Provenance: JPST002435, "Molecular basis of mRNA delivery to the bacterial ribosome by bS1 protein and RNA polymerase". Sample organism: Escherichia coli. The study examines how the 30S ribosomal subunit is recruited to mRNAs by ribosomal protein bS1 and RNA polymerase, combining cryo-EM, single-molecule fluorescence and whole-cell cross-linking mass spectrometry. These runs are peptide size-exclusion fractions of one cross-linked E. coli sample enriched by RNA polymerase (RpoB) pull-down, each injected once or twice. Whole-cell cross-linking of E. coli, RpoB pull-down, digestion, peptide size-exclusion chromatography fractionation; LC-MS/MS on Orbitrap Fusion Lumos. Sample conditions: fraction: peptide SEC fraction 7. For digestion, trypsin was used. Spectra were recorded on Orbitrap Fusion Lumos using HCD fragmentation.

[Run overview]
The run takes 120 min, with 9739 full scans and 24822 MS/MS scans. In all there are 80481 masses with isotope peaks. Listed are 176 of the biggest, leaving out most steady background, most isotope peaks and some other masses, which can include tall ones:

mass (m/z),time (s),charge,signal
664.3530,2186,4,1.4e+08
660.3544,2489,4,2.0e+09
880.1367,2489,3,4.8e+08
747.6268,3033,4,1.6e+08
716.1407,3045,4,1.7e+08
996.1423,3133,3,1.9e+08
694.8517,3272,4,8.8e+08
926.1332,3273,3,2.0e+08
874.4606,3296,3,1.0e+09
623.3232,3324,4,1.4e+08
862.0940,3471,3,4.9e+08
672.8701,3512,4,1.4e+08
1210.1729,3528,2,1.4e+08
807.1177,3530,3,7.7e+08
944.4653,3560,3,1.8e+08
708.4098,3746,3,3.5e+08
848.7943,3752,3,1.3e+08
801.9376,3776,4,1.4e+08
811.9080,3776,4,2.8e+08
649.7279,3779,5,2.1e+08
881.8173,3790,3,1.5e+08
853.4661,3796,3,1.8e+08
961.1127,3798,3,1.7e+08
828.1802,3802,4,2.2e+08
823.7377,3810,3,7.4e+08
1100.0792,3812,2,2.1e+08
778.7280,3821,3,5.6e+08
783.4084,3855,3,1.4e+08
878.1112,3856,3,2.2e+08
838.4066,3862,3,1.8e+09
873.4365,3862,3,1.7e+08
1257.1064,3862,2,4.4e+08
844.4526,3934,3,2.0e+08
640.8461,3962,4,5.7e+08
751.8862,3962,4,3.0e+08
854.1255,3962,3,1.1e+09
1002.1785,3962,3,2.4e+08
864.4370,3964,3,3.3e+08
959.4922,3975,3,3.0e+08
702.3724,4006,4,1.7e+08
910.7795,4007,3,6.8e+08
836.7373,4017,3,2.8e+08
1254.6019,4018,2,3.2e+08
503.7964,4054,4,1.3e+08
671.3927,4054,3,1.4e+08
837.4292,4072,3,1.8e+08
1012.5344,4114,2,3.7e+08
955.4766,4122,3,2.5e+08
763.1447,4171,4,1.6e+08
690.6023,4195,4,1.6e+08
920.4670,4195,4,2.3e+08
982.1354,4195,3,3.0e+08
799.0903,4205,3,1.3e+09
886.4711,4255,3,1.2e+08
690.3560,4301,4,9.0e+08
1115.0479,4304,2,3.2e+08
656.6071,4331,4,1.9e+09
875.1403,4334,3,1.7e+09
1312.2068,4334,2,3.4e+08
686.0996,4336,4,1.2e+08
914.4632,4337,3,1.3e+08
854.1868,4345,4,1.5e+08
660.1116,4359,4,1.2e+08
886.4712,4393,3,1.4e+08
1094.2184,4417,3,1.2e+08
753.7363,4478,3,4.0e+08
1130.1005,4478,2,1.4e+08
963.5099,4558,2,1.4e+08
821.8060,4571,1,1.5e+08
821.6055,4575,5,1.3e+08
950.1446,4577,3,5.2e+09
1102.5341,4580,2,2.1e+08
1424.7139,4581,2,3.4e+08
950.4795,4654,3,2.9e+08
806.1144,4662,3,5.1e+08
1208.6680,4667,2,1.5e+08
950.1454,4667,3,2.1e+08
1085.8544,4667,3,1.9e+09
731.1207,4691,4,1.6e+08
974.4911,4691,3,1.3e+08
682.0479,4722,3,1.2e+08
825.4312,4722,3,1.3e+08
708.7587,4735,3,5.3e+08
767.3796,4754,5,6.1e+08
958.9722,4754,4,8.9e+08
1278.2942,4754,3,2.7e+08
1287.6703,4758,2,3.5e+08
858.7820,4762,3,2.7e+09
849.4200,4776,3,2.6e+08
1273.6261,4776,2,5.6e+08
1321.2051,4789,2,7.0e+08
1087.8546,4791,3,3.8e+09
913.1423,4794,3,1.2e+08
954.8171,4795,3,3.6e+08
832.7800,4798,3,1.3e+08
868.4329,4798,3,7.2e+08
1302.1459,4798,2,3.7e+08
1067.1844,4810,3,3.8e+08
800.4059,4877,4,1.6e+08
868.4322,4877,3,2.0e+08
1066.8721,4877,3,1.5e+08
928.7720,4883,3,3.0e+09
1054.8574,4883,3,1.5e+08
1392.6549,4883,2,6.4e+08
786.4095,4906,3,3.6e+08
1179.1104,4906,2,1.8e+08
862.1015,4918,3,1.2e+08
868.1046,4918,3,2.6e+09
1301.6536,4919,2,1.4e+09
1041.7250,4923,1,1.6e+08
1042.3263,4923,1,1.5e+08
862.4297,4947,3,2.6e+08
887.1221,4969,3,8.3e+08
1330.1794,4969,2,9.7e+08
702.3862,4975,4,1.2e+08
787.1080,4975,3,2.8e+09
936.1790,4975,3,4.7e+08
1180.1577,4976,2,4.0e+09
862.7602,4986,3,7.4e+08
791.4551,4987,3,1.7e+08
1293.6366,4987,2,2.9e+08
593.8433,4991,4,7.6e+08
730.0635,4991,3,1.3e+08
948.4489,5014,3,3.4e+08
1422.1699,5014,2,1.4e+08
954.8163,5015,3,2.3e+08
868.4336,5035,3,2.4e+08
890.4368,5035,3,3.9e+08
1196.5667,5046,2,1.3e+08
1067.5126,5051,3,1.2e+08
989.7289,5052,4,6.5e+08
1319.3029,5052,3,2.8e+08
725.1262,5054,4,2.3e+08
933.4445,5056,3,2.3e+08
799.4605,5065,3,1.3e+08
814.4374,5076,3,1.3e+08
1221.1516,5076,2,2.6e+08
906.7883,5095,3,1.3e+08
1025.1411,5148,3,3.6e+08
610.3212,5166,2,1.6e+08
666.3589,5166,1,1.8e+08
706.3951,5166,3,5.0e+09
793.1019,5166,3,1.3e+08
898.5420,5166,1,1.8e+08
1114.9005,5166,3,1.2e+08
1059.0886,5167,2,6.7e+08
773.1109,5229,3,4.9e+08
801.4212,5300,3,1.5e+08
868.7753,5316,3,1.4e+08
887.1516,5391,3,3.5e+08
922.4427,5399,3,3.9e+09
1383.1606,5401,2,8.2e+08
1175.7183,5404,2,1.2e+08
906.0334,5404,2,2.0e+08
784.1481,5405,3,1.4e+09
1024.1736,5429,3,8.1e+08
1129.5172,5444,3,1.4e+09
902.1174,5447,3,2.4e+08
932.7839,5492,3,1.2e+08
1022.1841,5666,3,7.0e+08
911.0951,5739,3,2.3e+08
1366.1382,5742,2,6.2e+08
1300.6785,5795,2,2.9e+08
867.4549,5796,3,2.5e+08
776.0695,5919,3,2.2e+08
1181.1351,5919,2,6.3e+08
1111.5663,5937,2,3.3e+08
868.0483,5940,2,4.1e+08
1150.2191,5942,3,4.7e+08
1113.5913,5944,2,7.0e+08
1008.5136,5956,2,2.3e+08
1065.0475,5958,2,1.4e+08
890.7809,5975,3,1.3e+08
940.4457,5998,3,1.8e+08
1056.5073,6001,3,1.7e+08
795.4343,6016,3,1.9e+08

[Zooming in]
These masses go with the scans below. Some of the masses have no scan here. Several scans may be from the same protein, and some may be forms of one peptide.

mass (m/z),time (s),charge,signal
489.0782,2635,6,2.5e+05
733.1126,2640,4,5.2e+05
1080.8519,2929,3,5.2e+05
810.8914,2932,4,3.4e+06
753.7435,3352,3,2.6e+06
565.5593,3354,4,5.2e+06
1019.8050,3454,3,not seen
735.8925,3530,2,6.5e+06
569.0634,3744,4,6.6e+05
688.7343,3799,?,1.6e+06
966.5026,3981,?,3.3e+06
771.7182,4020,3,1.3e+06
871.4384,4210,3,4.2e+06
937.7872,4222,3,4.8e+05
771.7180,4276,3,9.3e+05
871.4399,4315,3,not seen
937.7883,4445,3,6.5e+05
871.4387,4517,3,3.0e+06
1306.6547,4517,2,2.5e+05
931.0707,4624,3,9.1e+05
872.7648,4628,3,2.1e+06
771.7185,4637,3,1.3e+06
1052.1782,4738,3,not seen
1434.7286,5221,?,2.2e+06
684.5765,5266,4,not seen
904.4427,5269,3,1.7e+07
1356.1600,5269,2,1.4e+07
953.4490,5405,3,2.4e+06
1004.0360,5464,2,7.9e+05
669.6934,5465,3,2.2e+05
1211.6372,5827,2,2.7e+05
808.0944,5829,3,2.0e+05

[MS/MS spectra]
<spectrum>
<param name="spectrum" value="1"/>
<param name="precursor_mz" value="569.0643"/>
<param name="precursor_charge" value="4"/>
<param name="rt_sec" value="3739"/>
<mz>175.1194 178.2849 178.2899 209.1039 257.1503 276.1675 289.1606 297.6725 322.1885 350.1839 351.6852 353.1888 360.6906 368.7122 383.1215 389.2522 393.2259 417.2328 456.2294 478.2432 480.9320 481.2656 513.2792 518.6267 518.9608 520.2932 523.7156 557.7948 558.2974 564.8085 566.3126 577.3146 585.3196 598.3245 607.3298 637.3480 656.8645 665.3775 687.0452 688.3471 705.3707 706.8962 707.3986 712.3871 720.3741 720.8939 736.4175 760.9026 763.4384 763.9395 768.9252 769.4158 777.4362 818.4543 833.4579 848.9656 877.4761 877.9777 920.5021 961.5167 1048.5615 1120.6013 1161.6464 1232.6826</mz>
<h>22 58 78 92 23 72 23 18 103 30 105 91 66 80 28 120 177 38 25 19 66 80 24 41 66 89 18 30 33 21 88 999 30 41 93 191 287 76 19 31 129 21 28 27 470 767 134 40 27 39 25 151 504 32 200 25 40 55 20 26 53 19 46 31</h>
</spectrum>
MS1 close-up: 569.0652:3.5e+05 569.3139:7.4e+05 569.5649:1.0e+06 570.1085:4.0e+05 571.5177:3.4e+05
Identified fragments:
175.1194: y1
276.1675: y2
389.2522: y3
520.2932: y4
577.3146: y5
289.1606: y5^2+
720.3741: y6
360.6906: y6^2+
961.5167: y8
481.2656: y8^2+
769.4158: y14^2+
513.2792: y14^3+
209.1039: b2
322.1885: b3
393.2259: b4
637.3480: b6
736.4175: b7
368.7122: b7^2+
557.7948: b11^2+
607.3298: b12^2+
656.8645: b13^2+
720.8939: b14^2+
480.9320: b14^3+
777.4362: b15^2+
518.6267: b15^3+
848.9656: b16^2+
566.3126: b16^3+
877.4761: b17^2+
585.3196: b17^3+
351.6852: y6-H2O^2+
760.9026: y14-NH3^2+
598.3245: b12-H2O^2+
712.3871: b14-NH3^2+
768.9252: b15-NH3^2+
564.8085: prec-NH3^4+
257.1503: internal IE(me)
478.2432: internal PGHSV
518.9608: b15^3+ isotope
558.2974: b11^2+ isotope
877.9777: b17^2+ isotope
Top hit: AHLAPFVPGHSVVQIE(me)GMLTR, fairly confident
From: Glycine dehydrogenase (decarboxylating) (gcvP, P33195)

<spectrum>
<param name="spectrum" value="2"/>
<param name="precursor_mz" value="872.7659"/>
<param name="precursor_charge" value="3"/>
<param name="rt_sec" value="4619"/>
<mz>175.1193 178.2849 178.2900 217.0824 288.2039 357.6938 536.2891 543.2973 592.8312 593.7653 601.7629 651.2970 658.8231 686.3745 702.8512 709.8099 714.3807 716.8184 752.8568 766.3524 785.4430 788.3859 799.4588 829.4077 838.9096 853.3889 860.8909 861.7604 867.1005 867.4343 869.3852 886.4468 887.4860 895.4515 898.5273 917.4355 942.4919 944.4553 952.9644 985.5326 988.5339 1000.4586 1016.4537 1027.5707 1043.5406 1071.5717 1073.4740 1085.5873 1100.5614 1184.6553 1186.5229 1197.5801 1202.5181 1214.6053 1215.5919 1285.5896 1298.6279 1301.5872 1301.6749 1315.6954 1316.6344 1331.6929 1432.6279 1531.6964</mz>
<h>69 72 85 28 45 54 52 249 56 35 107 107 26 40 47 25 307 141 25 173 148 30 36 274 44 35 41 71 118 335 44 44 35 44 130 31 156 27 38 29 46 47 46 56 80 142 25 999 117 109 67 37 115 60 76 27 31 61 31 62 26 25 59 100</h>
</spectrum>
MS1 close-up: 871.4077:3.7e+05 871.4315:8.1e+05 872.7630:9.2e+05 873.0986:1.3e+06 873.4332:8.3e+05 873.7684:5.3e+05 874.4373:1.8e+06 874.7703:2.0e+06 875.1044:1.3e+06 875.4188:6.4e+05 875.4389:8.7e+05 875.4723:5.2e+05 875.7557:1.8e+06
Identified fragments: nothing assigned
Top hit: no reliable match
Some peaks fit a peptide that may have been co-isolated: TDLDKLVIEM(ox)ETNGTIDPEEAIR [z=3] - y1 175.1193, b2 217.0824, y2 288.2039, b6 686.3745, y6 714.3807, b7 785.4430, y7 829.4077, b8 898.5273, y8 942.4919, b9 1027.5707, y9 1043.5406, y10 1100.5614, y11 1214.6053

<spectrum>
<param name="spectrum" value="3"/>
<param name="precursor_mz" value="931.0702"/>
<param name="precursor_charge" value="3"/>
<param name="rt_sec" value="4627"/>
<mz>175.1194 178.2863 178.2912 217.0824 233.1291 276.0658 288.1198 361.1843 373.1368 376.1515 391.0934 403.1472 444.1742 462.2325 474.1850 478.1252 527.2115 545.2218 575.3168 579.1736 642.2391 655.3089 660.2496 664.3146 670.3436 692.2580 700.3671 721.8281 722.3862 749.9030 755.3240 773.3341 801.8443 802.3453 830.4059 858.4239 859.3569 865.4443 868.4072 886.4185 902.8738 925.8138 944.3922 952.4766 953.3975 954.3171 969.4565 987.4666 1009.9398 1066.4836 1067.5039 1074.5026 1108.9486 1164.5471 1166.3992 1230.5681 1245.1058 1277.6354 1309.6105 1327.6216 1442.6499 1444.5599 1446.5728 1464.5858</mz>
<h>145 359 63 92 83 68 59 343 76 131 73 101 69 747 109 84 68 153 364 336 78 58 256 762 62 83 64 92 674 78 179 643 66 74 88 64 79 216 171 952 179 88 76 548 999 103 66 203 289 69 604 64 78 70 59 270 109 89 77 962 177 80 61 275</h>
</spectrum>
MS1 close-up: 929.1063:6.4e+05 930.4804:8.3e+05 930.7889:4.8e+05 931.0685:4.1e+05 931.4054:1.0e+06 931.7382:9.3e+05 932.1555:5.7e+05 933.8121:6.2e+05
Identified fragments:
175.1194: y1
361.1843: y3
462.2325: y4
575.3168: y5
722.3862: y6
865.4443: y7
952.4766: y8
1067.5039: y9
1230.5681: y10
1327.6216: y11
664.3146: y11^2+
1442.6499: y12
721.8281: y12^2+
801.8443: y13^2+
859.3569: y14^2+
902.8738: y15^2+
953.3975: y16^2+
1009.9398: y17^2+
1066.4836: y18^2+
217.0824: b2
288.1198: b3
403.1472: b4
474.1850: b5
545.2218: b6
660.2496: b7
773.3341: b8
886.4185: b9
987.4666: b10
1074.5026: b11
1464.5858: b14
1309.6105: y11-H2O
655.3089: y11-H2O^2+
944.3922: y16-H2O^2+
527.2115: b6-H2O
642.2391: b7-H2O
755.3240: b8-H2O
868.4072: b9-H2O
969.4565: b10-H2O
1446.5728: b14-H2O
858.4239: a9
276.0658: internal DC(cam)
373.1368: internal DADA
376.1515: internal DPY
391.0934: internal DC(cam)D
478.1252: internal SDC(cam)D
802.3453: y13^2+ isotope
Top hit: TDADAADLITSDC(cam)DPYDSE(me)FITGER, fairly confident
From: Isocitrate lyase (aceA, P0A9G6)

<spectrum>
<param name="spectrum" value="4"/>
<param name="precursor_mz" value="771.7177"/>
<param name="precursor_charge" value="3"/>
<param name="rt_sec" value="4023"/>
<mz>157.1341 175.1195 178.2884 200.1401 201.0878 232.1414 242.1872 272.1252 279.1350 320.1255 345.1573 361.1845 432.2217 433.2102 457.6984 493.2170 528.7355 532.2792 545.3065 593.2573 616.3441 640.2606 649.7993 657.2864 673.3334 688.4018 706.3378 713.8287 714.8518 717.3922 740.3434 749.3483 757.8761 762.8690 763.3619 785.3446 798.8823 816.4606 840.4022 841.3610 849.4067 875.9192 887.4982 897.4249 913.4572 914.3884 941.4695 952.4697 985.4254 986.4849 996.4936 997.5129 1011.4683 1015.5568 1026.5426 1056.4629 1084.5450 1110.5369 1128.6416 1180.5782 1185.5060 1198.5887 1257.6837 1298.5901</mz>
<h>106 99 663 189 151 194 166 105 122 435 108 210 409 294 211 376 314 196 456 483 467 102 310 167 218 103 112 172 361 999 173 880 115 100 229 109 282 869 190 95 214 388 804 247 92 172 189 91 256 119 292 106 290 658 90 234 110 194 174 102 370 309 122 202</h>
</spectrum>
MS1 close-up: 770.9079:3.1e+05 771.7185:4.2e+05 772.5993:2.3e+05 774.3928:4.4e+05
Identified fragments:
175.1195: y1
232.1414: y2
361.1845: y3
432.2217: y4
545.3065: y5
616.3441: y6
717.3922: y7
816.4606: y8
887.4982: y9
1015.5568: y10
1128.6416: y11
1257.6837: y12
272.1252: b2
657.2864: b5
785.3446: b6
914.3884: b7
985.4254: b8
1056.4629: b9
1185.5060: b10
1298.5901: b11
640.2606: b5-NH3
201.0878: internal EA
Top hit: QE(me)QQEQEAAELQAVTAIAEGR, leaning / QEQQE(me)QEAAELQAVTAIAEGR, doubtful
From: DNA-directed RNA polymerase subunit omega (rpoZ, P0A802)

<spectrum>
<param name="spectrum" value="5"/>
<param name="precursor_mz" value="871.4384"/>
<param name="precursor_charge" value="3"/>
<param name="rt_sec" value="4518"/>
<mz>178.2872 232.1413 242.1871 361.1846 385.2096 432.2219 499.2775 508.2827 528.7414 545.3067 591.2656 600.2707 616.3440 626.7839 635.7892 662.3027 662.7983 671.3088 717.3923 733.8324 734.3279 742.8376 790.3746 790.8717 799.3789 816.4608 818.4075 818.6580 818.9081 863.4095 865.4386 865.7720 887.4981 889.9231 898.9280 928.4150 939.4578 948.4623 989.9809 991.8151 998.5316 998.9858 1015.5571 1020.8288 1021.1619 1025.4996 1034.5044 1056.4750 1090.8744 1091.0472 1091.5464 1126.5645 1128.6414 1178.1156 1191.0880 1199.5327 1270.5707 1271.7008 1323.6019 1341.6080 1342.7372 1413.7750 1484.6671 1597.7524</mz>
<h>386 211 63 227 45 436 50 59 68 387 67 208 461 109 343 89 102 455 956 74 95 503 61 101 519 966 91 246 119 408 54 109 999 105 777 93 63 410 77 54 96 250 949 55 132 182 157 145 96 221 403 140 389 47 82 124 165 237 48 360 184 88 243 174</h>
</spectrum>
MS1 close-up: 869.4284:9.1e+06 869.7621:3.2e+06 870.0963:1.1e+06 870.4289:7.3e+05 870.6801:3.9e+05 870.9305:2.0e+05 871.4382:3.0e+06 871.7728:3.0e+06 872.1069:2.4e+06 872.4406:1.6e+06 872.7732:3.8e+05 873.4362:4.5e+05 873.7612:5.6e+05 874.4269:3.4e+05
Identified fragments:
232.1413: y2
361.1846: y3
432.2219: y4
545.3067: y5
616.3440: y6
717.3923: y7
816.4608: y8
887.4981: y9
1015.5571: y10
508.2827: y10^2+
1128.6414: y11
1271.7008: y12
1342.7372: y13
1413.7750: y14
671.3088: b5
799.3789: b6
928.4150: b7
1056.4750: b8
528.7414: b8^2+
1199.5327: b9
600.2707: b9^2+
1270.5707: b10
635.7892: b10^2+
1341.6080: b11
1484.6671: b12
742.8376: b12^2+
1597.7524: b13
863.4095: b14^2+
898.9280: b15^2+
948.4623: b16^2+
998.9858: b17^2+
1034.5044: b18^2+
1091.0472: b19^2+
1126.5645: b20^2+
1191.0880: b21^2+
998.5316: y10-NH3
499.2775: y10-H2O^2+
1091.5464: y20-NH3^2+
591.2656: b9-H2O^2+
626.7839: b10-H2O^2+
1323.6019: b11-H2O
662.3027: b11-H2O^2+
662.7983: b11-NH3^2+
733.8324: b12-H2O^2+
734.3279: b12-NH3^2+
790.3746: b13-H2O^2+
790.8717: b13-NH3^2+
889.9231: b15-H2O^2+
939.4578: b16-H2O^2+
989.9809: b17-H2O^2+
1025.4996: b18-H2O^2+
865.4386: prec-H2O^3+
385.2096: internal E(me)LQ
865.7720: prec-H2O^3+ isotope
Top hit: ERQEQQEQE(me)AAE(me)LQAVTAIAEGR, fairly confident
From: DNA-directed RNA polymerase subunit omega (rpoZ, P0A802)

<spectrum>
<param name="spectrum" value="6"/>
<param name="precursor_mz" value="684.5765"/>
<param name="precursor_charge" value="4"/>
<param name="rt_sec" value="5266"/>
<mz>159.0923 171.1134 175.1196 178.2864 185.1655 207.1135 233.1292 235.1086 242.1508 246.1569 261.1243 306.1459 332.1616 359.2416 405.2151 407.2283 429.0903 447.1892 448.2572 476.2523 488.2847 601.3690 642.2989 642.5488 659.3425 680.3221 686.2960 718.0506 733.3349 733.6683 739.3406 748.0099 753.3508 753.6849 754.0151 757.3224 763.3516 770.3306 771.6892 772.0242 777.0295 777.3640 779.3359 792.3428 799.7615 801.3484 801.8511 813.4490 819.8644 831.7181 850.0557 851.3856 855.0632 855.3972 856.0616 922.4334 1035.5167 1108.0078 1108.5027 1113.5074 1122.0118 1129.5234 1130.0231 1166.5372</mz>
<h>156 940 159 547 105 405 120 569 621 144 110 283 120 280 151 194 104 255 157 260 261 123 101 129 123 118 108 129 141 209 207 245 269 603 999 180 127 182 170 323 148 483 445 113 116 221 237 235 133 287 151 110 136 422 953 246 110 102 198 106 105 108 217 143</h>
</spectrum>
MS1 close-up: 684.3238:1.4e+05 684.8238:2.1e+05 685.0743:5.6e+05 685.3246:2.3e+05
Identified fragments:
175.1196: y1
246.1569: y2
359.2416: y3
488.2847: y4
601.3690: y5
813.4490: y7
407.2283: y7^2+
801.3484: y13^2+
171.1134: b2
242.1508: b3
405.2151: b4
476.2523: b5
922.4334: b9
1035.5167: b10
792.3428: y13-H2O^2+
1122.0118: y19-NH3^2+
448.2572: a5
680.3221: prec-NH3^4+
306.1459: internal AYA
332.1616: internal YAP
447.1892: internal PYAD
659.3425: internal PYADLV
159.0923: imm. W
801.8511: y13^2+ isotope
Top hit: GLAYAPYADLVWC(cam)ETSTPDLELAR with an aluminium ion in place of three protons (+23.958 Da); the site is not settled, fairly confident
From: Isocitrate lyase (aceA, P0A9G6)

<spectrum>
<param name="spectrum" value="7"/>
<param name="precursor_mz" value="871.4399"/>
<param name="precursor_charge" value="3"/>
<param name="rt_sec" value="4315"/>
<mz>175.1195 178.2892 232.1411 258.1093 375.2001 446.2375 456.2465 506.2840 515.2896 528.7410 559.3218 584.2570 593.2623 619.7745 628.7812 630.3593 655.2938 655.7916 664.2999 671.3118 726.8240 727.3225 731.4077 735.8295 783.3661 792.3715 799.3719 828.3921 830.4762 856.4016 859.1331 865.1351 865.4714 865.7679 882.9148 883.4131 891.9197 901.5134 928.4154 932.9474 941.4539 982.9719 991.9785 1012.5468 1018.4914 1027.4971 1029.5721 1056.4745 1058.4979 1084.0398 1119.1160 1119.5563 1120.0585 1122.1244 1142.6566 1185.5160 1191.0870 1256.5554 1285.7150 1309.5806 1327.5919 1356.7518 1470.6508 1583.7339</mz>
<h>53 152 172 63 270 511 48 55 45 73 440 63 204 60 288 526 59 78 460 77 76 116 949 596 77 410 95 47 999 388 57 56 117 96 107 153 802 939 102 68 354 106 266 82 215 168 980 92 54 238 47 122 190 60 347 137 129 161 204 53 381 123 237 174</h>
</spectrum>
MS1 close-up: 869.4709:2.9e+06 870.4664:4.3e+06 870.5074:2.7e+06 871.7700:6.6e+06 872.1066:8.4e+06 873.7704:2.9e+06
Same precursor as scan 5, but 3 min earlier. A modification may sit on another residue here, which would move the fragments between the two sites. Shared peaks include that scan's b5, b6, b7, b8, b8^2+, b21^2+ and y2.
Identified fragments:
175.1195: y1
232.1411: y2
375.2001: y3
446.2375: y4
559.3218: y5
630.3593: y6
731.4077: y7
830.4762: y8
901.5134: y9
1029.5721: y10
515.2896: y10^2+
1142.6566: y11
1285.7150: y12
1356.7518: y13
671.3118: b5
799.3719: b6
928.4154: b7
1056.4745: b8
528.7410: b8^2+
1185.5160: b9
593.2623: b9^2+
1256.5554: b10
628.7812: b10^2+
1327.5919: b11
664.2999: b11^2+
1470.6508: b12
735.8295: b12^2+
1583.7339: b13
792.3715: b13^2+
856.4016: b14^2+
891.9197: b15^2+
941.4539: b16^2+
991.9785: b17^2+
1027.4971: b18^2+
1084.0398: b19^2+
1119.5563: b20^2+
1191.0870: b21^2+
1012.5468: y10-NH3
506.2840: y10-H2O^2+
584.2570: b9-H2O^2+
619.7745: b10-H2O^2+
1309.5806: b11-H2O
655.2938: b11-H2O^2+
655.7916: b11-NH3^2+
726.8240: b12-H2O^2+
727.3225: b12-NH3^2+
783.3661: b13-H2O^2+
882.9148: b15-H2O^2+
883.4131: b15-NH3^2+
932.9474: b16-NH3^2+
982.9719: b17-H2O^2+
1018.4914: b18-H2O^2+
865.7679: prec-NH3^3+
258.1093: internal QE
456.2465: internal AE(me)LQ
1120.0585: b20^2+ isotope
Top hit: ERQEQQEQEAAE(me)LQAVTAIAE(me)GR, fairly confident
From: DNA-directed RNA polymerase subunit omega (rpoZ, P0A802)

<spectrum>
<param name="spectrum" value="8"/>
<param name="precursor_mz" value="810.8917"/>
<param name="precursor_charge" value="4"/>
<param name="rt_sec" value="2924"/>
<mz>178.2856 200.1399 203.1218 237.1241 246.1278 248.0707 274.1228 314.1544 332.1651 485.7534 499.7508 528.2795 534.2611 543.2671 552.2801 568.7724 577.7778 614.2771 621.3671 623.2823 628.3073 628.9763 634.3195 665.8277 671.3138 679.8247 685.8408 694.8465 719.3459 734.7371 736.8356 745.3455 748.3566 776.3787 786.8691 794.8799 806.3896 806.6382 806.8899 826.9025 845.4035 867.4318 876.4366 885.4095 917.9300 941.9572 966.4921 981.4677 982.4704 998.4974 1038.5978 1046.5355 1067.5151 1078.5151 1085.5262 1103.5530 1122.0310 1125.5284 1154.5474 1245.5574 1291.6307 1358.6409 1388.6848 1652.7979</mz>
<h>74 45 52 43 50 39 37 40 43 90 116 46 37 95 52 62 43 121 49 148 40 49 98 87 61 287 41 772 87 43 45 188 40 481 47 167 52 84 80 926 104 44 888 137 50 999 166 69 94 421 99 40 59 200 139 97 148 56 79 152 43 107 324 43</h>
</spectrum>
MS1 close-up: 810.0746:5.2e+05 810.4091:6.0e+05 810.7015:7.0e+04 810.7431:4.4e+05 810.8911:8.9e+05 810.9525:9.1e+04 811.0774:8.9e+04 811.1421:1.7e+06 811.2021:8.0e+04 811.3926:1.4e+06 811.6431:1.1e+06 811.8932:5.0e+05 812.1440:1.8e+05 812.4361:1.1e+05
Identified fragments:
966.4921: y8
1103.5530: y9
552.2801: y9^2+
1291.6307: y11
1388.6848: y12
694.8465: y12^2+
776.3787: y13^2+
1652.7979: y14
826.9025: y14^2+
876.4366: y15^2+
941.9572: y16^2+
628.3073: y16^3+
1078.5151: y18^2+
719.3459: y18^3+
1122.0310: y19^2+
748.3566: y19^3+
200.1399: b2
528.2795: b5
885.4095: b9
998.4974: b10
499.7508: b10^2+
1085.5262: b11
543.2671: b11^2+
1245.5574: b12
623.2823: b12^2+
1358.6409: b13
679.8247: b13^2+
745.3455: b14^2+
794.8799: b15^2+
845.4035: b16^2+
685.8408: y12-H2O^2+
867.4318: y15-H2O^2+
981.4677: b10-NH3
1067.5151: b11-H2O
534.2611: b11-H2O^2+
614.2771: b12-H2O^2+
671.3138: b13-NH3^2+
736.8356: b14-NH3^2+
917.9300: b17-H2O^2+
806.3896: prec-H2O^4+
806.6382: prec-NH3^4+
246.1278: internal C(cam)I-CO
248.0707: internal SC(cam)
274.1228: internal C(cam)I
314.1544: internal MVT-H2O
332.1651: internal MVT
806.8899: prec-NH3^4+ isotope
Top hit: AKAEQAGDNLSC(cam)IMVTYPSTHGVYEETIR, confident
From: Glycine dehydrogenase (decarboxylating) (gcvP, P33195)

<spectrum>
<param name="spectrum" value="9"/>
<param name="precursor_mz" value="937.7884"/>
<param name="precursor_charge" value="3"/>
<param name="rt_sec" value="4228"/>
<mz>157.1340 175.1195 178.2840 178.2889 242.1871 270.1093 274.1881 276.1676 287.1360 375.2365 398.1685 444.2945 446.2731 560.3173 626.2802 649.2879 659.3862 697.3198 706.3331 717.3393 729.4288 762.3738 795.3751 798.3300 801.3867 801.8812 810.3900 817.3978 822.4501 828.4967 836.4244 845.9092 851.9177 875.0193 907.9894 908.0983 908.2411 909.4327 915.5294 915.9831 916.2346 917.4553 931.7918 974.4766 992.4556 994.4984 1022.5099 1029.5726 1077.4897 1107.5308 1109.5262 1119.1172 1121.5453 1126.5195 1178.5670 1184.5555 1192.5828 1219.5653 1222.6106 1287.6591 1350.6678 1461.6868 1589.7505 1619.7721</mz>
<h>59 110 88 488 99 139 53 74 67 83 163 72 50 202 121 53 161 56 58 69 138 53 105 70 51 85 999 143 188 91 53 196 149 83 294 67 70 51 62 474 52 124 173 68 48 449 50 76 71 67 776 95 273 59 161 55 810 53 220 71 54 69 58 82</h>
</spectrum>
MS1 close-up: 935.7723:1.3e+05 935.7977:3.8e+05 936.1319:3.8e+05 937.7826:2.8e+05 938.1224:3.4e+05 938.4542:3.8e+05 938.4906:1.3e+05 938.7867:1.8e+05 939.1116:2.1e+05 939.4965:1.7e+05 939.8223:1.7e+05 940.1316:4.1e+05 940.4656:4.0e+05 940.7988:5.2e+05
Identified fragments: nothing assigned
Top hit: not identified

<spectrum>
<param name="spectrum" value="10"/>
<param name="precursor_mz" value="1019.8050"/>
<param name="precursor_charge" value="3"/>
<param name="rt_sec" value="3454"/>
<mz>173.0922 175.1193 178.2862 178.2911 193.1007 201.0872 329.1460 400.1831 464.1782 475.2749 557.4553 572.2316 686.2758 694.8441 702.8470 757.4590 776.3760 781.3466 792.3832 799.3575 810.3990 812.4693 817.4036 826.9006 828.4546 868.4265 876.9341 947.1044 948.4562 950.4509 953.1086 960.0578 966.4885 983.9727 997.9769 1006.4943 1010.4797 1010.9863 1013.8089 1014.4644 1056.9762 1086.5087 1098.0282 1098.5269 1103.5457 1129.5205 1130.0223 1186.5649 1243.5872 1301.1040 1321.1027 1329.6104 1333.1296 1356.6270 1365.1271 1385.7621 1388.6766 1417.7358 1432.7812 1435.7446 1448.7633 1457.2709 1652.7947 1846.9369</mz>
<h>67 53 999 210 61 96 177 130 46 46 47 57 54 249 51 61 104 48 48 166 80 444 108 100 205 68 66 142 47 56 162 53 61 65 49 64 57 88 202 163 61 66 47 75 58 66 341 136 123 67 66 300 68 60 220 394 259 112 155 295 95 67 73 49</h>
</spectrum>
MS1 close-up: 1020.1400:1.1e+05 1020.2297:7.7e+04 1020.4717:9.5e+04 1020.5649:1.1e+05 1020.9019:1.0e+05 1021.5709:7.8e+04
Compared with scan 8, this peptide measures about 183.14 Da lighter. Recurring here: that scan's y8, y9, y12, y12^2+, y13^2+, y14 and y14^2+.
Identified fragments:
175.1193: y1
810.3990: y6
966.4885: y8
1103.5457: y9
1388.6766: y12
694.8441: y12^2+
776.3760: y13^2+
1652.7947: y14
826.9006: y14^2+
1006.4943: y17^2+
1086.5087: y18^2+
1130.0223: y19^2+
1186.5649: y20^2+
1243.5872: y21^2+
1301.1040: y22^2+
1329.6104: y23^2+
1365.1271: y24^2+
953.1086: y25^3+
201.0872: b2
329.1460: b3
400.1831: b4
572.2316: b6
686.2758: b7
799.3575: b8
792.3832: y6-H2O
997.9769: y17-NH3^2+
1098.0282: y19-CH4SO^2+
1321.1027: y23-NH3^2+
1333.1296: y24-CH4SO^2+
1356.6270: y24-NH3^2+
781.3466: b8-H2O
173.0922: a2
1013.8089: prec-H2O^3+
1098.5269: y19-CH4SO^2+ isotope
Top hit: AEQAGDNLSC(cam)IM(ox)VTYPSTHGVYEETIR, confident
From: Glycine dehydrogenase (decarboxylating) (gcvP, P33195)

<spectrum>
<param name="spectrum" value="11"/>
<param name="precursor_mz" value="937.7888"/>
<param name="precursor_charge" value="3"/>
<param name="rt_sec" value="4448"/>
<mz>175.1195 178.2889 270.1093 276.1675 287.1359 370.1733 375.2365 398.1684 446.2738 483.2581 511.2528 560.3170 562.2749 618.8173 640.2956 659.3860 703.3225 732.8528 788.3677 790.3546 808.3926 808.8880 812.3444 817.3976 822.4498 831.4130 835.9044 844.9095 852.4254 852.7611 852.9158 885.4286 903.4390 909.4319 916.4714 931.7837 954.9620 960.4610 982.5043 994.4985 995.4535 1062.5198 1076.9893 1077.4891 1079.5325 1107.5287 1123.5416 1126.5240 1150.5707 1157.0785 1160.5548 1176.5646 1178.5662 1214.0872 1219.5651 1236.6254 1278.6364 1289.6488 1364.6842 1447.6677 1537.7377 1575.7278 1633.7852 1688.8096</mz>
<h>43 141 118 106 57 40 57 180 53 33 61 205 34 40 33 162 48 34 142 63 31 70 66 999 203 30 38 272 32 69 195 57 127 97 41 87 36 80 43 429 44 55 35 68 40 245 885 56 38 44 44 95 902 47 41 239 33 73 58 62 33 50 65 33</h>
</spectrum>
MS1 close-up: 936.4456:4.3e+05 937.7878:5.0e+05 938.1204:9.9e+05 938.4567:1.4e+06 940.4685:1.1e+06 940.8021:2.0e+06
Identified fragments: nothing assigned
Top hit: unidentified

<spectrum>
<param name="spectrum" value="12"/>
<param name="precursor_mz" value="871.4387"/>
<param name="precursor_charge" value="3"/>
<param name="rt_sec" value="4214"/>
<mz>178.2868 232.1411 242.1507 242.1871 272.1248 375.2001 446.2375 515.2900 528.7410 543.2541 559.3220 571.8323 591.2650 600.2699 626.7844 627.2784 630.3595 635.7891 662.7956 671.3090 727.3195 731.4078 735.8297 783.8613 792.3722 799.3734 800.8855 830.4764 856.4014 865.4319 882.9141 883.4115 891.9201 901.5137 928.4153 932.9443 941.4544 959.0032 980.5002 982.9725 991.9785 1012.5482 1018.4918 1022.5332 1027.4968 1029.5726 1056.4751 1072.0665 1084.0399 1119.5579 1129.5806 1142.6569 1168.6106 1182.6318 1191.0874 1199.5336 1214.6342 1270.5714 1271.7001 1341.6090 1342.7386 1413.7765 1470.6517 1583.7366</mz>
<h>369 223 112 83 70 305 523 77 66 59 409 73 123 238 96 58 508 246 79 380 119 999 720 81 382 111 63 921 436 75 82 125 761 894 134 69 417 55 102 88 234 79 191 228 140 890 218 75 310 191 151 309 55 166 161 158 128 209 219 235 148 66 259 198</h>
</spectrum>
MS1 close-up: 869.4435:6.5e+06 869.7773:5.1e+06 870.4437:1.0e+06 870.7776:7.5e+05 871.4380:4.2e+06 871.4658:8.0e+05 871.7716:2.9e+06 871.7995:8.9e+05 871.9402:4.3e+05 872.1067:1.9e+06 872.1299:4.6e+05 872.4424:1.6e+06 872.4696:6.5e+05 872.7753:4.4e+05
Same precursor as scan 5, but 5 min earlier. A modification may sit on another residue here, which would move the fragments between the two sites. Shared peaks include scan 5's b10, b10^2+, b11, b21^2+, y2, y12, y13 and y14.
Identified fragments:
232.1411: y2
375.2001: y3
446.2375: y4
559.3220: y5
630.3595: y6
731.4078: y7
830.4764: y8
901.5137: y9
1029.5726: y10
515.2900: y10^2+
1142.6569: y11
571.8323: y11^2+
1271.7001: y12
1342.7386: y13
1413.7765: y14
543.2541: b4
671.3090: b5
799.3734: b6
928.4153: b7
1056.4751: b8
528.7410: b8^2+
1199.5336: b9
600.2699: b9^2+
1270.5714: b10
635.7891: b10^2+
1341.6090: b11
1470.6517: b12
735.8297: b12^2+
1583.7366: b13
792.3722: b13^2+
856.4014: b14^2+
891.9201: b15^2+
941.4544: b16^2+
991.9785: b17^2+
1027.4968: b18^2+
1084.0399: b19^2+
1119.5579: b20^2+
1191.0874: b21^2+
1012.5482: y10-NH3
591.2650: b9-H2O^2+
626.7844: b10-H2O^2+
627.2784: b10-NH3^2+
662.7956: b11-NH3^2+
727.3195: b12-NH3^2+
783.8613: b13-NH3^2+
882.9141: b15-H2O^2+
883.4115: b15-NH3^2+
932.9443: b16-NH3^2+
982.9725: b17-H2O^2+
1018.4918: b18-H2O^2+
865.4319: prec-H2O^3+
242.1507: internal LQ
272.1248: internal QE(me)
Top hit: ERQEQQEQE(me)AAELQAVTAIAE(me)GR, fairly confident
From: DNA-directed RNA polymerase subunit omega (rpoZ, P0A802)

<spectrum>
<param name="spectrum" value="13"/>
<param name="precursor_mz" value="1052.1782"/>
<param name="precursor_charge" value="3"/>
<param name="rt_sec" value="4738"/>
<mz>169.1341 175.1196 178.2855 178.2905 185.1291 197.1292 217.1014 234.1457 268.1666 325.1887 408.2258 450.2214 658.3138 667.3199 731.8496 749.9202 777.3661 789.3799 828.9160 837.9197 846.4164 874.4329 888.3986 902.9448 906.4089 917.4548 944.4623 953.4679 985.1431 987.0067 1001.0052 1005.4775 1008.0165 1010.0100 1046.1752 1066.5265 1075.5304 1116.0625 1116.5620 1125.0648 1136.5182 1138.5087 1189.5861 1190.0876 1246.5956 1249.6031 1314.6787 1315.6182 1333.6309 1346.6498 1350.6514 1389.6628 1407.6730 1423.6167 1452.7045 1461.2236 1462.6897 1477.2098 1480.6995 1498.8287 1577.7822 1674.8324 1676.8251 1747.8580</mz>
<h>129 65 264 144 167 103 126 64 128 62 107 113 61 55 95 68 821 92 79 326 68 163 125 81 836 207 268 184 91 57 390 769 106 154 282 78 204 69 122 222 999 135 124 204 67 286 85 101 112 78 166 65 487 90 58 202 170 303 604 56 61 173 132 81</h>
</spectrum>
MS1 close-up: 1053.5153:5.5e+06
Identified fragments:
234.1457: y2
450.2214: y4
777.3661: y7
906.4089: y8
1005.4775: y9
1136.5182: y10
1249.6031: y11
1350.6514: y12
1407.6730: y13
1577.7822: y15
1674.8324: y16
837.9197: y16^2+
846.4164: b7
917.4548: b8
1246.5956: b11
1333.6309: b12
667.3199: b12^2+
1480.6995: b13
789.3799: b14^2+
1676.8251: b15
1747.8580: b16
874.4329: b16^2+
902.9448: b17^2+
953.4679: b18^2+
1010.0100: b19^2+
1075.5304: b20^2+
1125.0648: b21^2+
1189.5861: b22^2+
217.1014: y4-NH3^2+
888.3986: y8-H2O
1389.6628: y13-H2O
828.9160: y16-H2O^2+
1315.6182: b12-H2O
658.3138: b12-H2O^2+
1462.6897: b13-H2O
731.8496: b13-H2O^2+
944.4623: b18-H2O^2+
1001.0052: b19-H2O^2+
1066.5265: b20-H2O^2+
1116.0625: b21-H2O^2+
1452.7045: a13
1046.1752: prec-H2O^3+
169.1341: internal PV-CO
197.1292: internal PV
268.1666: internal PVA
325.1887: internal PVAG
1116.5620: b21-H2O^2+ isotope
1190.0876: b22^2+ isotope
Top hit: LIDYGFHAPTMSFPVAGTLMVEPTESESK, confident
From: Glycine dehydrogenase (decarboxylating) (gcvP, P33195)

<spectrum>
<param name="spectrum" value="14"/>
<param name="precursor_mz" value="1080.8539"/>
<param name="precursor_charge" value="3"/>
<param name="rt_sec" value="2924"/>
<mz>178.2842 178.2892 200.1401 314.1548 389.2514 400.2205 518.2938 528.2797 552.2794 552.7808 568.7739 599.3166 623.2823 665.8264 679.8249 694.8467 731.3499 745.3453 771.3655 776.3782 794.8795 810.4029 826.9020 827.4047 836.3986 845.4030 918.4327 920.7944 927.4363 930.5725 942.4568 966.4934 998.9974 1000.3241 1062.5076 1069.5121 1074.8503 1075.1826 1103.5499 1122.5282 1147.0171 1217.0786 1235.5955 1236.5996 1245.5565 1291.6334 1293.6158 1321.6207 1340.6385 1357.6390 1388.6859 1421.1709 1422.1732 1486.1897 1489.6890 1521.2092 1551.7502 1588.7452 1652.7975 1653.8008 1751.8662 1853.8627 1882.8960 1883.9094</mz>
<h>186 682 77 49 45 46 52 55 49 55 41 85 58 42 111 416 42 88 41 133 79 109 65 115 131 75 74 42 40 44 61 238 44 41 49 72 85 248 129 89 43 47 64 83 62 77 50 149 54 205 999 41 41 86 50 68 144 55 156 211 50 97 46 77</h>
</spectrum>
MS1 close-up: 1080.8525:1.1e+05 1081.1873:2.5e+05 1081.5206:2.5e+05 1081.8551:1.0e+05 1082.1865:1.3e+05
Same neutral mass as scan 8, in a different charge state and at about the same time. Shared peaks include scan 8's y9, y9^2+, y11, y12, y12^2+, y13^2+, y14 and y14^2+.
Identified fragments:
389.2514: y3
518.2938: y4
810.4029: y6
966.4934: y8
1103.5499: y9
552.2794: y9^2+
1291.6334: y11
1388.6859: y12
694.8467: y12^2+
1551.7502: y13
776.3782: y13^2+
1652.7975: y14
826.9020: y14^2+
1751.8662: y15
1882.8960: y16
1235.5955: y21^2+
1321.6207: y23^2+
1421.1709: y25^2+
1521.2092: y27^2+
200.1401: b2
400.2205: b4
528.2797: b5
599.3166: b6
771.3655: b8
1245.5565: b12
623.2823: b12^2+
679.8249: b13^2+
1489.6890: b14
745.3453: b14^2+
1588.7452: b15
794.8795: b15^2+
845.4030: b16^2+
1069.5121: b20^2+
1340.6385: b13-H2O
836.3986: b16-H2O^2+
1074.8503: prec-H2O^3+
1075.1826: prec-NH3^3+
552.7808: y9^2+ isotope
827.4047: y14^2+ isotope
1653.8008: y14 isotope
1883.9094: y16 isotope
Top hit: AKAEQAGDNLSC(cam)IMVTYPSTHGVYEETIR, confident
From: Glycine dehydrogenase (decarboxylating) (gcvP, P33195)

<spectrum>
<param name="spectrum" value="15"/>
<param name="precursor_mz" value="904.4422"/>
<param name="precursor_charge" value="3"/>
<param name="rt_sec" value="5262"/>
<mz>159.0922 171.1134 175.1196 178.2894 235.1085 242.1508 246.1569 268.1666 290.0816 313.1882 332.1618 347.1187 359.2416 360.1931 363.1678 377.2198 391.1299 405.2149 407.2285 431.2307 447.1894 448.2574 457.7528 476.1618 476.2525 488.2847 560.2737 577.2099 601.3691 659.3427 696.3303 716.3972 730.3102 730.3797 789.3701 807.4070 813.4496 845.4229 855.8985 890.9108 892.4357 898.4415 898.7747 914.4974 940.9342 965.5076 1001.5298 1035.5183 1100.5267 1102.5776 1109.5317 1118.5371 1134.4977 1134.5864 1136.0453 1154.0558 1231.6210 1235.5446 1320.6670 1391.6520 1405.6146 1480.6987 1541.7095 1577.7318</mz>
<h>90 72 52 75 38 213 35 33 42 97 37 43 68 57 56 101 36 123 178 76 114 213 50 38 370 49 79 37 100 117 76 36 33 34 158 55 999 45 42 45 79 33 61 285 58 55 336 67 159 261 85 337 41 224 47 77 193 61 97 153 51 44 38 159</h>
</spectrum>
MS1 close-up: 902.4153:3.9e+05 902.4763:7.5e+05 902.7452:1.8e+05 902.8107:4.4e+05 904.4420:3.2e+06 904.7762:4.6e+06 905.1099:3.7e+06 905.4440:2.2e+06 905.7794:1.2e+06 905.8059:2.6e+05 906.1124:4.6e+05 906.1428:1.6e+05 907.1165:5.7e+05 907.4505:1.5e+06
Compared with scan 6, the neutral mass is about 23.97 Da lighter. Recurring here: that scan's b10, y1, y2, y3, y4, y5, y7 and y7^2+. Shifted by that mass, divided by the ion's charge: that scan's y13^2+ to 789.3701.
Identified fragments:
175.1196: y1
246.1569: y2
359.2416: y3
488.2847: y4
601.3691: y5
716.3972: y6
813.4496: y7
407.2285: y7^2+
914.4974: y8
457.7528: y8^2+
1001.5298: y9
1102.5776: y10
1231.6210: y11
1391.6520: y12
696.3303: y12^2+
1577.7318: y13
789.3701: y13^2+
1118.5371: y19^2+
1154.0558: y20^2+
171.1134: b2
242.1508: b3
405.2149: b4
476.2525: b5
807.4070: b8
1035.5183: b10
1134.5864: b11
1320.6670: b12
1480.6987: b13
1109.5317: y19-H2O^2+
377.2198: a4
448.2574: a5
898.4415: prec-H2O^3+
898.7747: prec-NH3^3+
235.1085: internal AY
290.0816: internal C(cam)E
332.1618: internal YAP
347.1187: internal WC(cam)
391.1299: internal C(cam)ET
447.1894: internal PYAD
476.1618: internal WC(cam)E
560.2737: internal PYADL
577.2099: internal WC(cam)ET
659.3427: internal PYADLV
159.0922: imm. W
Top hit: GLAYAPYADLVWC(cam)ETSTPDLELAR, confident
From: Isocitrate lyase (aceA, P0A9G6)

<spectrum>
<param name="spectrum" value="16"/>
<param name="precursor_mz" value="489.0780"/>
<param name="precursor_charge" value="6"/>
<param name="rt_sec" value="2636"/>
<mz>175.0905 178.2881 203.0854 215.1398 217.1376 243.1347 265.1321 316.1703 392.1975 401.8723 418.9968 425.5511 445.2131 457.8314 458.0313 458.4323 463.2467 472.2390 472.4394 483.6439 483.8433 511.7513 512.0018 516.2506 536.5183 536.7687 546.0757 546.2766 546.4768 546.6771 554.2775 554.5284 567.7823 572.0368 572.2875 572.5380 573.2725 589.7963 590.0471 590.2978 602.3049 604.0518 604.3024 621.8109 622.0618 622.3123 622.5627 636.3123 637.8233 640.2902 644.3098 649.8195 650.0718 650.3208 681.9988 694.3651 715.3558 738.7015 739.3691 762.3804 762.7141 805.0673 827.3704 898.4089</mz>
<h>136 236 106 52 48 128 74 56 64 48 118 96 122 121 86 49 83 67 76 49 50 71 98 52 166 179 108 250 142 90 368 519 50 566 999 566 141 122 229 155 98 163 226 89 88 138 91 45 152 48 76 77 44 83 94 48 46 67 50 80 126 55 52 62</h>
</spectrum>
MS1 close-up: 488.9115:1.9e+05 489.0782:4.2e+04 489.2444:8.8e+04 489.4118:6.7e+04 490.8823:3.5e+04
Identified fragments:
762.7141: y21^3+
203.0854: b2
316.1703: b3
445.2131: b4
516.2506: b5
573.2725: b6
644.3098: b7
649.8195: b13^2+
175.0905: a2
650.3208: b13^2+ isotope
Top hit: AMIEAGAAAVHFEDQLASVKKC(cam)GHM(ox)GGK, fairly confident
From: Isocitrate lyase (aceA, P0A9G6)

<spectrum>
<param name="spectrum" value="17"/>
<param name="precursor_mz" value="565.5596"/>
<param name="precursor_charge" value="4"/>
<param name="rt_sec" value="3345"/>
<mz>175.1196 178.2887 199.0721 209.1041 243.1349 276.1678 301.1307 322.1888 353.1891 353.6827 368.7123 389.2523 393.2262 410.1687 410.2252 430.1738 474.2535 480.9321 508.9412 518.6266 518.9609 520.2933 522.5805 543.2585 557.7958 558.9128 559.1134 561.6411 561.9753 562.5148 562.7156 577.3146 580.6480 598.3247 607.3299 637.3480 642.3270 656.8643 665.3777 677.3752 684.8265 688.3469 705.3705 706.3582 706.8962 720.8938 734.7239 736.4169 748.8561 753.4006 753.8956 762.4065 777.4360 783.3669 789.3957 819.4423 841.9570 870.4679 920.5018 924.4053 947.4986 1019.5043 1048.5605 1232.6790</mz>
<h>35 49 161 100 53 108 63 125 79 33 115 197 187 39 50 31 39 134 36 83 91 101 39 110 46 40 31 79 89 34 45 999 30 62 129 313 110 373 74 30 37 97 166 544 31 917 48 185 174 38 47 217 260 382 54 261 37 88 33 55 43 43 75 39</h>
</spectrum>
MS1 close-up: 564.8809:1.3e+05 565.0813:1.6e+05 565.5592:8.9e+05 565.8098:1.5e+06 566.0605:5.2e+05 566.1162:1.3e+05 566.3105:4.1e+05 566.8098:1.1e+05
Against scan 1, this peptide measures about 14.02 Da lighter. Recurring here: scan 1's b14^3+, b15^2+, b15^3+, y1, y2, y3, y4 and y5. Shifted by that mass, divided by the ion's charge: scan 1's b16^2+ to 841.9570, b16^3+ to 561.6411, b17^2+ to 870.4679, b17^3+ to 580.6480, y6 to 706.3582.
Identified fragments:
175.1196: y1
276.1678: y2
389.2523: y3
520.2933: y4
577.3146: y5
706.3582: y6
353.6827: y6^2+
819.4423: y7
410.2252: y7^2+
947.4986: y8
474.2535: y8^2+
1232.6790: y11
762.4065: y14^2+
209.1041: b2
322.1888: b3
393.2262: b4
637.3480: b6
736.4169: b7
368.7123: b7^2+
557.7958: b11^2+
607.3299: b12^2+
656.8643: b13^2+
720.8938: b14^2+
480.9321: b14^3+
777.4360: b15^2+
518.6266: b15^3+
841.9570: b16^2+
561.6411: b16^3+
870.4679: b17^2+
580.6480: b17^3+
688.3469: y6-H2O
705.3705: y13-NH3^2+
753.4006: y14-H2O^2+
753.8956: y14-NH3^2+
598.3247: b12-H2O^2+
243.1349: internal IE
518.9609: b15^3+ isotope
561.9753: b16^3+ isotope
Top hit: AHLAPFVPGHSVVQIEGMLTR, confident
From: Glycine dehydrogenase (decarboxylating) (gcvP, P33195)

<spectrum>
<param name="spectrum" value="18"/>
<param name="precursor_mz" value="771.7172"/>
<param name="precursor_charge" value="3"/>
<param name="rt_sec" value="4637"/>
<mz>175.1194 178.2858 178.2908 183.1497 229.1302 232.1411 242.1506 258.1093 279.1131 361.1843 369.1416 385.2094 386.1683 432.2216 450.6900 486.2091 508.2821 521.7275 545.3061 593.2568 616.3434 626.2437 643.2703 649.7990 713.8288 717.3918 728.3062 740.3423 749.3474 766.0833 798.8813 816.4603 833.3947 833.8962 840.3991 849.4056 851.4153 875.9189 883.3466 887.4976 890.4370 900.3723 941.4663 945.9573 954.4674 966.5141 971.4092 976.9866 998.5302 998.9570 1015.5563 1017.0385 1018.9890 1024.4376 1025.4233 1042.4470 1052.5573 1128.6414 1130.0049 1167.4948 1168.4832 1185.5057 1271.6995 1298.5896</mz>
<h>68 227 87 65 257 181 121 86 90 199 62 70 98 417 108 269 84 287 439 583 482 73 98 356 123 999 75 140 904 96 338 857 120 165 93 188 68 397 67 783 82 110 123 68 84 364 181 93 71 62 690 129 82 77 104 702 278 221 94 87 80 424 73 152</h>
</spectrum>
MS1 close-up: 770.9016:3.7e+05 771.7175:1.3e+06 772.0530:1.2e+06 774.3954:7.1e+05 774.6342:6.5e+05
Compared with scan 5, the neutral mass is about 299.16 Da lighter. The peaks in common include scan 5's y6, y7, y8, y9, y10, y10^2+, y11 and y12. Moved by the same mass: that scan's b9 to 900.3723 (b7 here), b10 to 971.4092 (b8 here), b11 to 1042.4470 (b9 here), b12 to 1185.5057 (b10 here), b13 to 1298.5896 (b11 here).
Identified fragments:
175.1194: y1
232.1411: y2
361.1843: y3
432.2216: y4
545.3061: y5
616.3434: y6
717.3918: y7
816.4603: y8
887.4976: y9
1015.5563: y10
508.2821: y10^2+
1128.6414: y11
1271.6995: y12
258.1093: b2
386.1683: b3
643.2703: b5
900.3723: b7
971.4092: b8
1042.4470: b9
1185.5057: b10
1298.5896: b11
998.5302: y10-NH3
369.1416: b3-NH3
626.2437: b5-NH3
883.3466: b7-NH3
1024.4376: b9-H2O
1025.4233: b9-NH3
1167.4948: b10-H2O
1168.4832: b10-NH3
242.1506: internal LQ
385.2094: internal E(me)LQ
Top hit: QEQQEQEAAE(me)LQAVTAIAEGR, fairly confident
From: DNA-directed RNA polymerase subunit omega (rpoZ, P0A802)

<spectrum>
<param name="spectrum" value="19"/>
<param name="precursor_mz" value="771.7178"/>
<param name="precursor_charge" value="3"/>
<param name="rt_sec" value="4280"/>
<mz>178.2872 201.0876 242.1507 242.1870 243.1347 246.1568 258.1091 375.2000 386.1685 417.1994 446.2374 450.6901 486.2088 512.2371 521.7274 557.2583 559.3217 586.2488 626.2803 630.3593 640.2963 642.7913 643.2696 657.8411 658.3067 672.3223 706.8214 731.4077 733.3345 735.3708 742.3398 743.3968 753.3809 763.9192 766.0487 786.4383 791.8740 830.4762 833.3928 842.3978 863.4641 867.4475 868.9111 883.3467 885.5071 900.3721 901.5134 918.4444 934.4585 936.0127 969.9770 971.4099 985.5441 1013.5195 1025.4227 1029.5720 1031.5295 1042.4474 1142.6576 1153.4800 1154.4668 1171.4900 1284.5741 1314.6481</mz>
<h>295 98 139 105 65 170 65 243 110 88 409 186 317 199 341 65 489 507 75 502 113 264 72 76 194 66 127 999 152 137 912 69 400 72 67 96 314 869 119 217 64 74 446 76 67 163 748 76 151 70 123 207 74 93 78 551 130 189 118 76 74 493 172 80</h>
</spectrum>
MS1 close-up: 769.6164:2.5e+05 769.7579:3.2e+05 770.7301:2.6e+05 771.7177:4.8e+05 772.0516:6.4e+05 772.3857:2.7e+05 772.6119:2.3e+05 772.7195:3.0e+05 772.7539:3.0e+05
Same precursor as scan 18, but 6 min earlier. A modification may sit on another residue here, which would move the fragments between the two sites. The peaks in common include scan 18's b2, b3, b5, b7, b8 and b9.
Identified fragments:
246.1568: y2
375.2000: y3
446.2374: y4
559.3217: y5
630.3593: y6
731.4077: y7
830.4762: y8
901.5134: y9
1029.5720: y10
1142.6576: y11
258.1091: b2
386.1685: b3
643.2696: b5
900.3721: b7
971.4099: b8
1042.4474: b9
1171.4900: b10
1284.5741: b11
883.3467: b7-NH3
1025.4227: b9-NH3
1153.4800: b10-H2O
1154.4668: b10-NH3
766.0487: prec-NH3^3+
201.0876: internal EA
242.1507: internal LQ
243.1347: internal EL
Top hit: QEQQEQEAAELQAVTAIAEGR(me), tentative / QEQQEQEAAELQAVTAIAE(me)GR, doubtful
From: DNA-directed RNA polymerase subunit omega (rpoZ, P0A802)

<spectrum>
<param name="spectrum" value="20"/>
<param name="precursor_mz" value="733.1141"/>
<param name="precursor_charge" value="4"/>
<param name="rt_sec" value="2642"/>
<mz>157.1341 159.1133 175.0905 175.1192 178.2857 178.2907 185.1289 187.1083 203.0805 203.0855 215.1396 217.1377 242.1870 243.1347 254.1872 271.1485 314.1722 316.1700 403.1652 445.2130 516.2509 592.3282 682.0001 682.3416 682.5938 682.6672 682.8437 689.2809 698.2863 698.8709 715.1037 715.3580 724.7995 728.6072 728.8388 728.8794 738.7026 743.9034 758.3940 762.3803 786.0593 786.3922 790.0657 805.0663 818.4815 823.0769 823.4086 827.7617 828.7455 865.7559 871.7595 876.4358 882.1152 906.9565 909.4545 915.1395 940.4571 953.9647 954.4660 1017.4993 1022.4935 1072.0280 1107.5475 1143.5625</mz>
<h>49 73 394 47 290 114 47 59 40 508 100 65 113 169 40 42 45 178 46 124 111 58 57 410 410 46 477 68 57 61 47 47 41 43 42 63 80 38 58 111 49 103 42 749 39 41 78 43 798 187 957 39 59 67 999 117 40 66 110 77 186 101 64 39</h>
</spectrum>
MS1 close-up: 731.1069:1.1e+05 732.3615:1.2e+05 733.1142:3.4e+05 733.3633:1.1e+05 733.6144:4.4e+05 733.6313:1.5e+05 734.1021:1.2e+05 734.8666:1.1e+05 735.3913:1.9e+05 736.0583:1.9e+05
Same neutral mass as scan 16, in a different charge state and at about the same time. Recurring here: that scan's b2, b3, b4 and b5.
Identified fragments:
954.4660: y17^2+
1143.5625: y21^2+
682.5938: y26^4+
203.0855: b2
316.1700: b3
445.2130: b4
516.2509: b5
187.1083: y2-NH3
175.0905: a2
728.6072: prec-H2O^4+
682.8437: y26^4+ isotope
Top hit: AMIEAGAAAVHFEDQLASVKKC(cam)GHM(ox)GGK, fairly confident
From: Isocitrate lyase (aceA, P0A9G6)

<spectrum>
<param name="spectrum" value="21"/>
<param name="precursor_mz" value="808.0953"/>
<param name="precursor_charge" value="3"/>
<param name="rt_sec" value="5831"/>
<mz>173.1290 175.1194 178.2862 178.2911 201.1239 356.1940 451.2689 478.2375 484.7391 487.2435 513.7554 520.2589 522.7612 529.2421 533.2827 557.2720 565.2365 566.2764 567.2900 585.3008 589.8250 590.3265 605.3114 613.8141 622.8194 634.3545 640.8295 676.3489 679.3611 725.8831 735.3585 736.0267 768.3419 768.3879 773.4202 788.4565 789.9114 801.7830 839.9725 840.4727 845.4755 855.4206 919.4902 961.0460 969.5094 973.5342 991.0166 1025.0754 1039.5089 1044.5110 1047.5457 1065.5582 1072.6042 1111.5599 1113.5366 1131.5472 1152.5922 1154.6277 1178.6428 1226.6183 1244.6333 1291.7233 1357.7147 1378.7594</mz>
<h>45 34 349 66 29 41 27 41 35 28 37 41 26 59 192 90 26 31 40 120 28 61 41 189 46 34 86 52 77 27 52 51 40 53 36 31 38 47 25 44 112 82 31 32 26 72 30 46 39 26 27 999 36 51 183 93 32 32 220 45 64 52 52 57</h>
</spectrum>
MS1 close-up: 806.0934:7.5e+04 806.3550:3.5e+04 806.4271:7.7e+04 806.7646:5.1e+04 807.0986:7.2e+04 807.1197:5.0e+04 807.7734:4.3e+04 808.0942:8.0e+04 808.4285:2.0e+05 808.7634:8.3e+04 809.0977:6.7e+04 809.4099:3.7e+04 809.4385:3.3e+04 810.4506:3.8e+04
Identified fragments:
175.1194: y1
451.2689: y3
768.3879: y5
855.4206: y6
1065.5582: y8
533.2827: y8^2+
1178.6428: y9
589.8250: y9^2+
1291.7233: y10
1378.7594: y11
919.4902: y16^2+
356.1940: b4
585.3008: b7
1044.5110: b12
1131.5472: b13
1244.6333: b14
1357.7147: b15
1047.5457: y8-H2O
567.2900: b7-H2O
1113.5366: b13-H2O
1226.6183: b14-H2O
173.1290: internal SI-CO
201.1239: internal SI
Top hit: QGAVSAAPFGSASILPISWMYIR, fairly confident
From: Glycine dehydrogenase (decarboxylating) (gcvP, P33195)

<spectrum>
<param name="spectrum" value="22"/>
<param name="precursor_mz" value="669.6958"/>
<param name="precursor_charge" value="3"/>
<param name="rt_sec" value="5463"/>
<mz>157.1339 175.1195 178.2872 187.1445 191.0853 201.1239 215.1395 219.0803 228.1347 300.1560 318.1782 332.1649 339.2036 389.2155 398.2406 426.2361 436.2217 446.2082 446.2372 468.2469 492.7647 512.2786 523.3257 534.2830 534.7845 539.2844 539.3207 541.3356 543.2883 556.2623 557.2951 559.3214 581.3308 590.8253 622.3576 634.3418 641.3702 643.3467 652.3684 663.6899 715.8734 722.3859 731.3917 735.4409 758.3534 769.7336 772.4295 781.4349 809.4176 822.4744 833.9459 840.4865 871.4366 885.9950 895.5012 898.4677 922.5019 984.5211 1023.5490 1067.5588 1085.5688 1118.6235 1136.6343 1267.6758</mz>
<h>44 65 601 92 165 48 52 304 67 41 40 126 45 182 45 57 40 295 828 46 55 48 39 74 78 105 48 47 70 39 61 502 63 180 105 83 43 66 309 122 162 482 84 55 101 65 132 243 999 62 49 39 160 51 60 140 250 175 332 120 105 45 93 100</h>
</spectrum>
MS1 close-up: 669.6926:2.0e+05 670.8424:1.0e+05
Identified fragments:
175.1195: y1
318.1782: y2
389.2155: y3
446.2372: y4
559.3214: y5
722.3859: y6
809.4176: y7
922.5019: y8
1023.5490: y9
512.2786: y9^2+
1136.6343: y10
781.4349: y15^2+
219.0803: b2
332.1649: b3
446.2082: b4
758.3534: b8
871.4366: b9
984.5211: b10
1085.5688: b11
1118.6235: y10-H2O
652.3684: y12-NH3^2+
772.4295: y15-H2O^2+
885.9950: y17-H2O^2+
1067.5588: b11-H2O
1267.6758: b13-H2O
191.0853: a2
663.6899: prec-H2O^3+
187.1445: internal LT-CO
201.1239: internal LS
215.1395: internal LT
228.1347: internal LN
426.2361: internal PGSAL
539.3207: internal PGSALL
Top hit: SMLNPGSALLTLSYLGAE(me)R, fairly confident
From: Enoyl-[acyl-carrier-protein] reductase [NADH] FabI (fabI, P0AEK5)

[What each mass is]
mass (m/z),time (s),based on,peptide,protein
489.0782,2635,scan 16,AMIEAGAAAVHFEDQLASVKKC(cam)GHM(ox)GGK,aceA
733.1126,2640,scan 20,AMIEAGAAAVHFEDQLASVKKC(cam)GHM(ox)GGK,aceA
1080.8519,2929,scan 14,AKAEQAGDNLSC(cam)IMVTYPSTHGVYEETIR,gcvP
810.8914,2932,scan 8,AKAEQAGDNLSC(cam)IMVTYPSTHGVYEETIR,gcvP
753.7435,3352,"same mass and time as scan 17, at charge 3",AHLAPFVPGHSVVQIEGMLTR,gcvP
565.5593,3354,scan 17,AHLAPFVPGHSVVQIEGMLTR,gcvP
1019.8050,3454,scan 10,AEQAGDNLSC(cam)IM(ox)VTYPSTHGVYEETIR,gcvP
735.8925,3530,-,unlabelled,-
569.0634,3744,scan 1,AHLAPFVPGHSVVQIE(me)GMLTR,gcvP
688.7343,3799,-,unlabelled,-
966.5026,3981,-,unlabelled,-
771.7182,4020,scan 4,QE(me)QQEQEAAELQAVTAIAEGR (site uncertain),rpoZ
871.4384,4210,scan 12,ERQEQQEQE(me)AAELQAVTAIAE(me)GR,rpoZ
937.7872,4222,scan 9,unlabelled,-
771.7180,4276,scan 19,QEQQEQEAAELQAVTAIAEGR(me) (site uncertain),rpoZ
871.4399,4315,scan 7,ERQEQQEQEAAE(me)LQAVTAIAE(me)GR,rpoZ
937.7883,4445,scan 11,unlabelled,-
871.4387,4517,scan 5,ERQEQQEQE(me)AAE(me)LQAVTAIAEGR,rpoZ
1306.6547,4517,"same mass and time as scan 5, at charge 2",ERQEQQEQE(me)AAE(me)LQAVTAIAEGR,rpoZ
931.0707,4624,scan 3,TDADAADLITSDC(cam)DPYDSE(me)FITGER,aceA
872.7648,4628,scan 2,unlabelled,-
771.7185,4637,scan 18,QEQQEQEAAE(me)LQAVTAIAEGR,rpoZ
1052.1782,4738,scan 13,LIDYGFHAPTMSFPVAGTLMVEPTESESK,gcvP
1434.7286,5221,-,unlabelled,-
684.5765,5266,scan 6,GLAYAPYADLVWC(cam)ETSTPDLELAR + an aluminium ion in place of three protons (+23.958 Da) (site open),aceA
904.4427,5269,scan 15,GLAYAPYADLVWC(cam)ETSTPDLELAR,aceA
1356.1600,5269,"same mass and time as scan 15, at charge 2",GLAYAPYADLVWC(cam)ETSTPDLELAR,aceA
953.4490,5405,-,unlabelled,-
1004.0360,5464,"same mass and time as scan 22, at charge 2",SMLNPGSALLTLSYLGAE(me)R,fabI
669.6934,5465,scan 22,SMLNPGSALLTLSYLGAE(me)R,fabI
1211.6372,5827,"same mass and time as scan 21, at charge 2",QGAVSAAPFGSASILPISWMYIR,gcvP
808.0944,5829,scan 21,QGAVSAAPFGSASILPISWMYIR,gcvP

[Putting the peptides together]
- Scans 1, 8, 10, 13, 14, 17 and 21: 5 peptides of Glycine dehydrogenase (decarboxylating) (gcvP, P33195). These scans cover residues 637-665, 728-771 and 837-865 of its 957 residues.
- Scans 3, 6, 15, 16 and 20: 3 peptides of Isocitrate lyase (aceA, P0A9G6). These scans cover residues 174-201, 233-257 and 276-299 of its 434 residues.
- Scans 4, 5, 7, 12, 18 and 19: 2 peptides of DNA-directed RNA polymerase subunit omega (rpoZ, P0A802). These scans cover residues 68-90 of its 91 residues.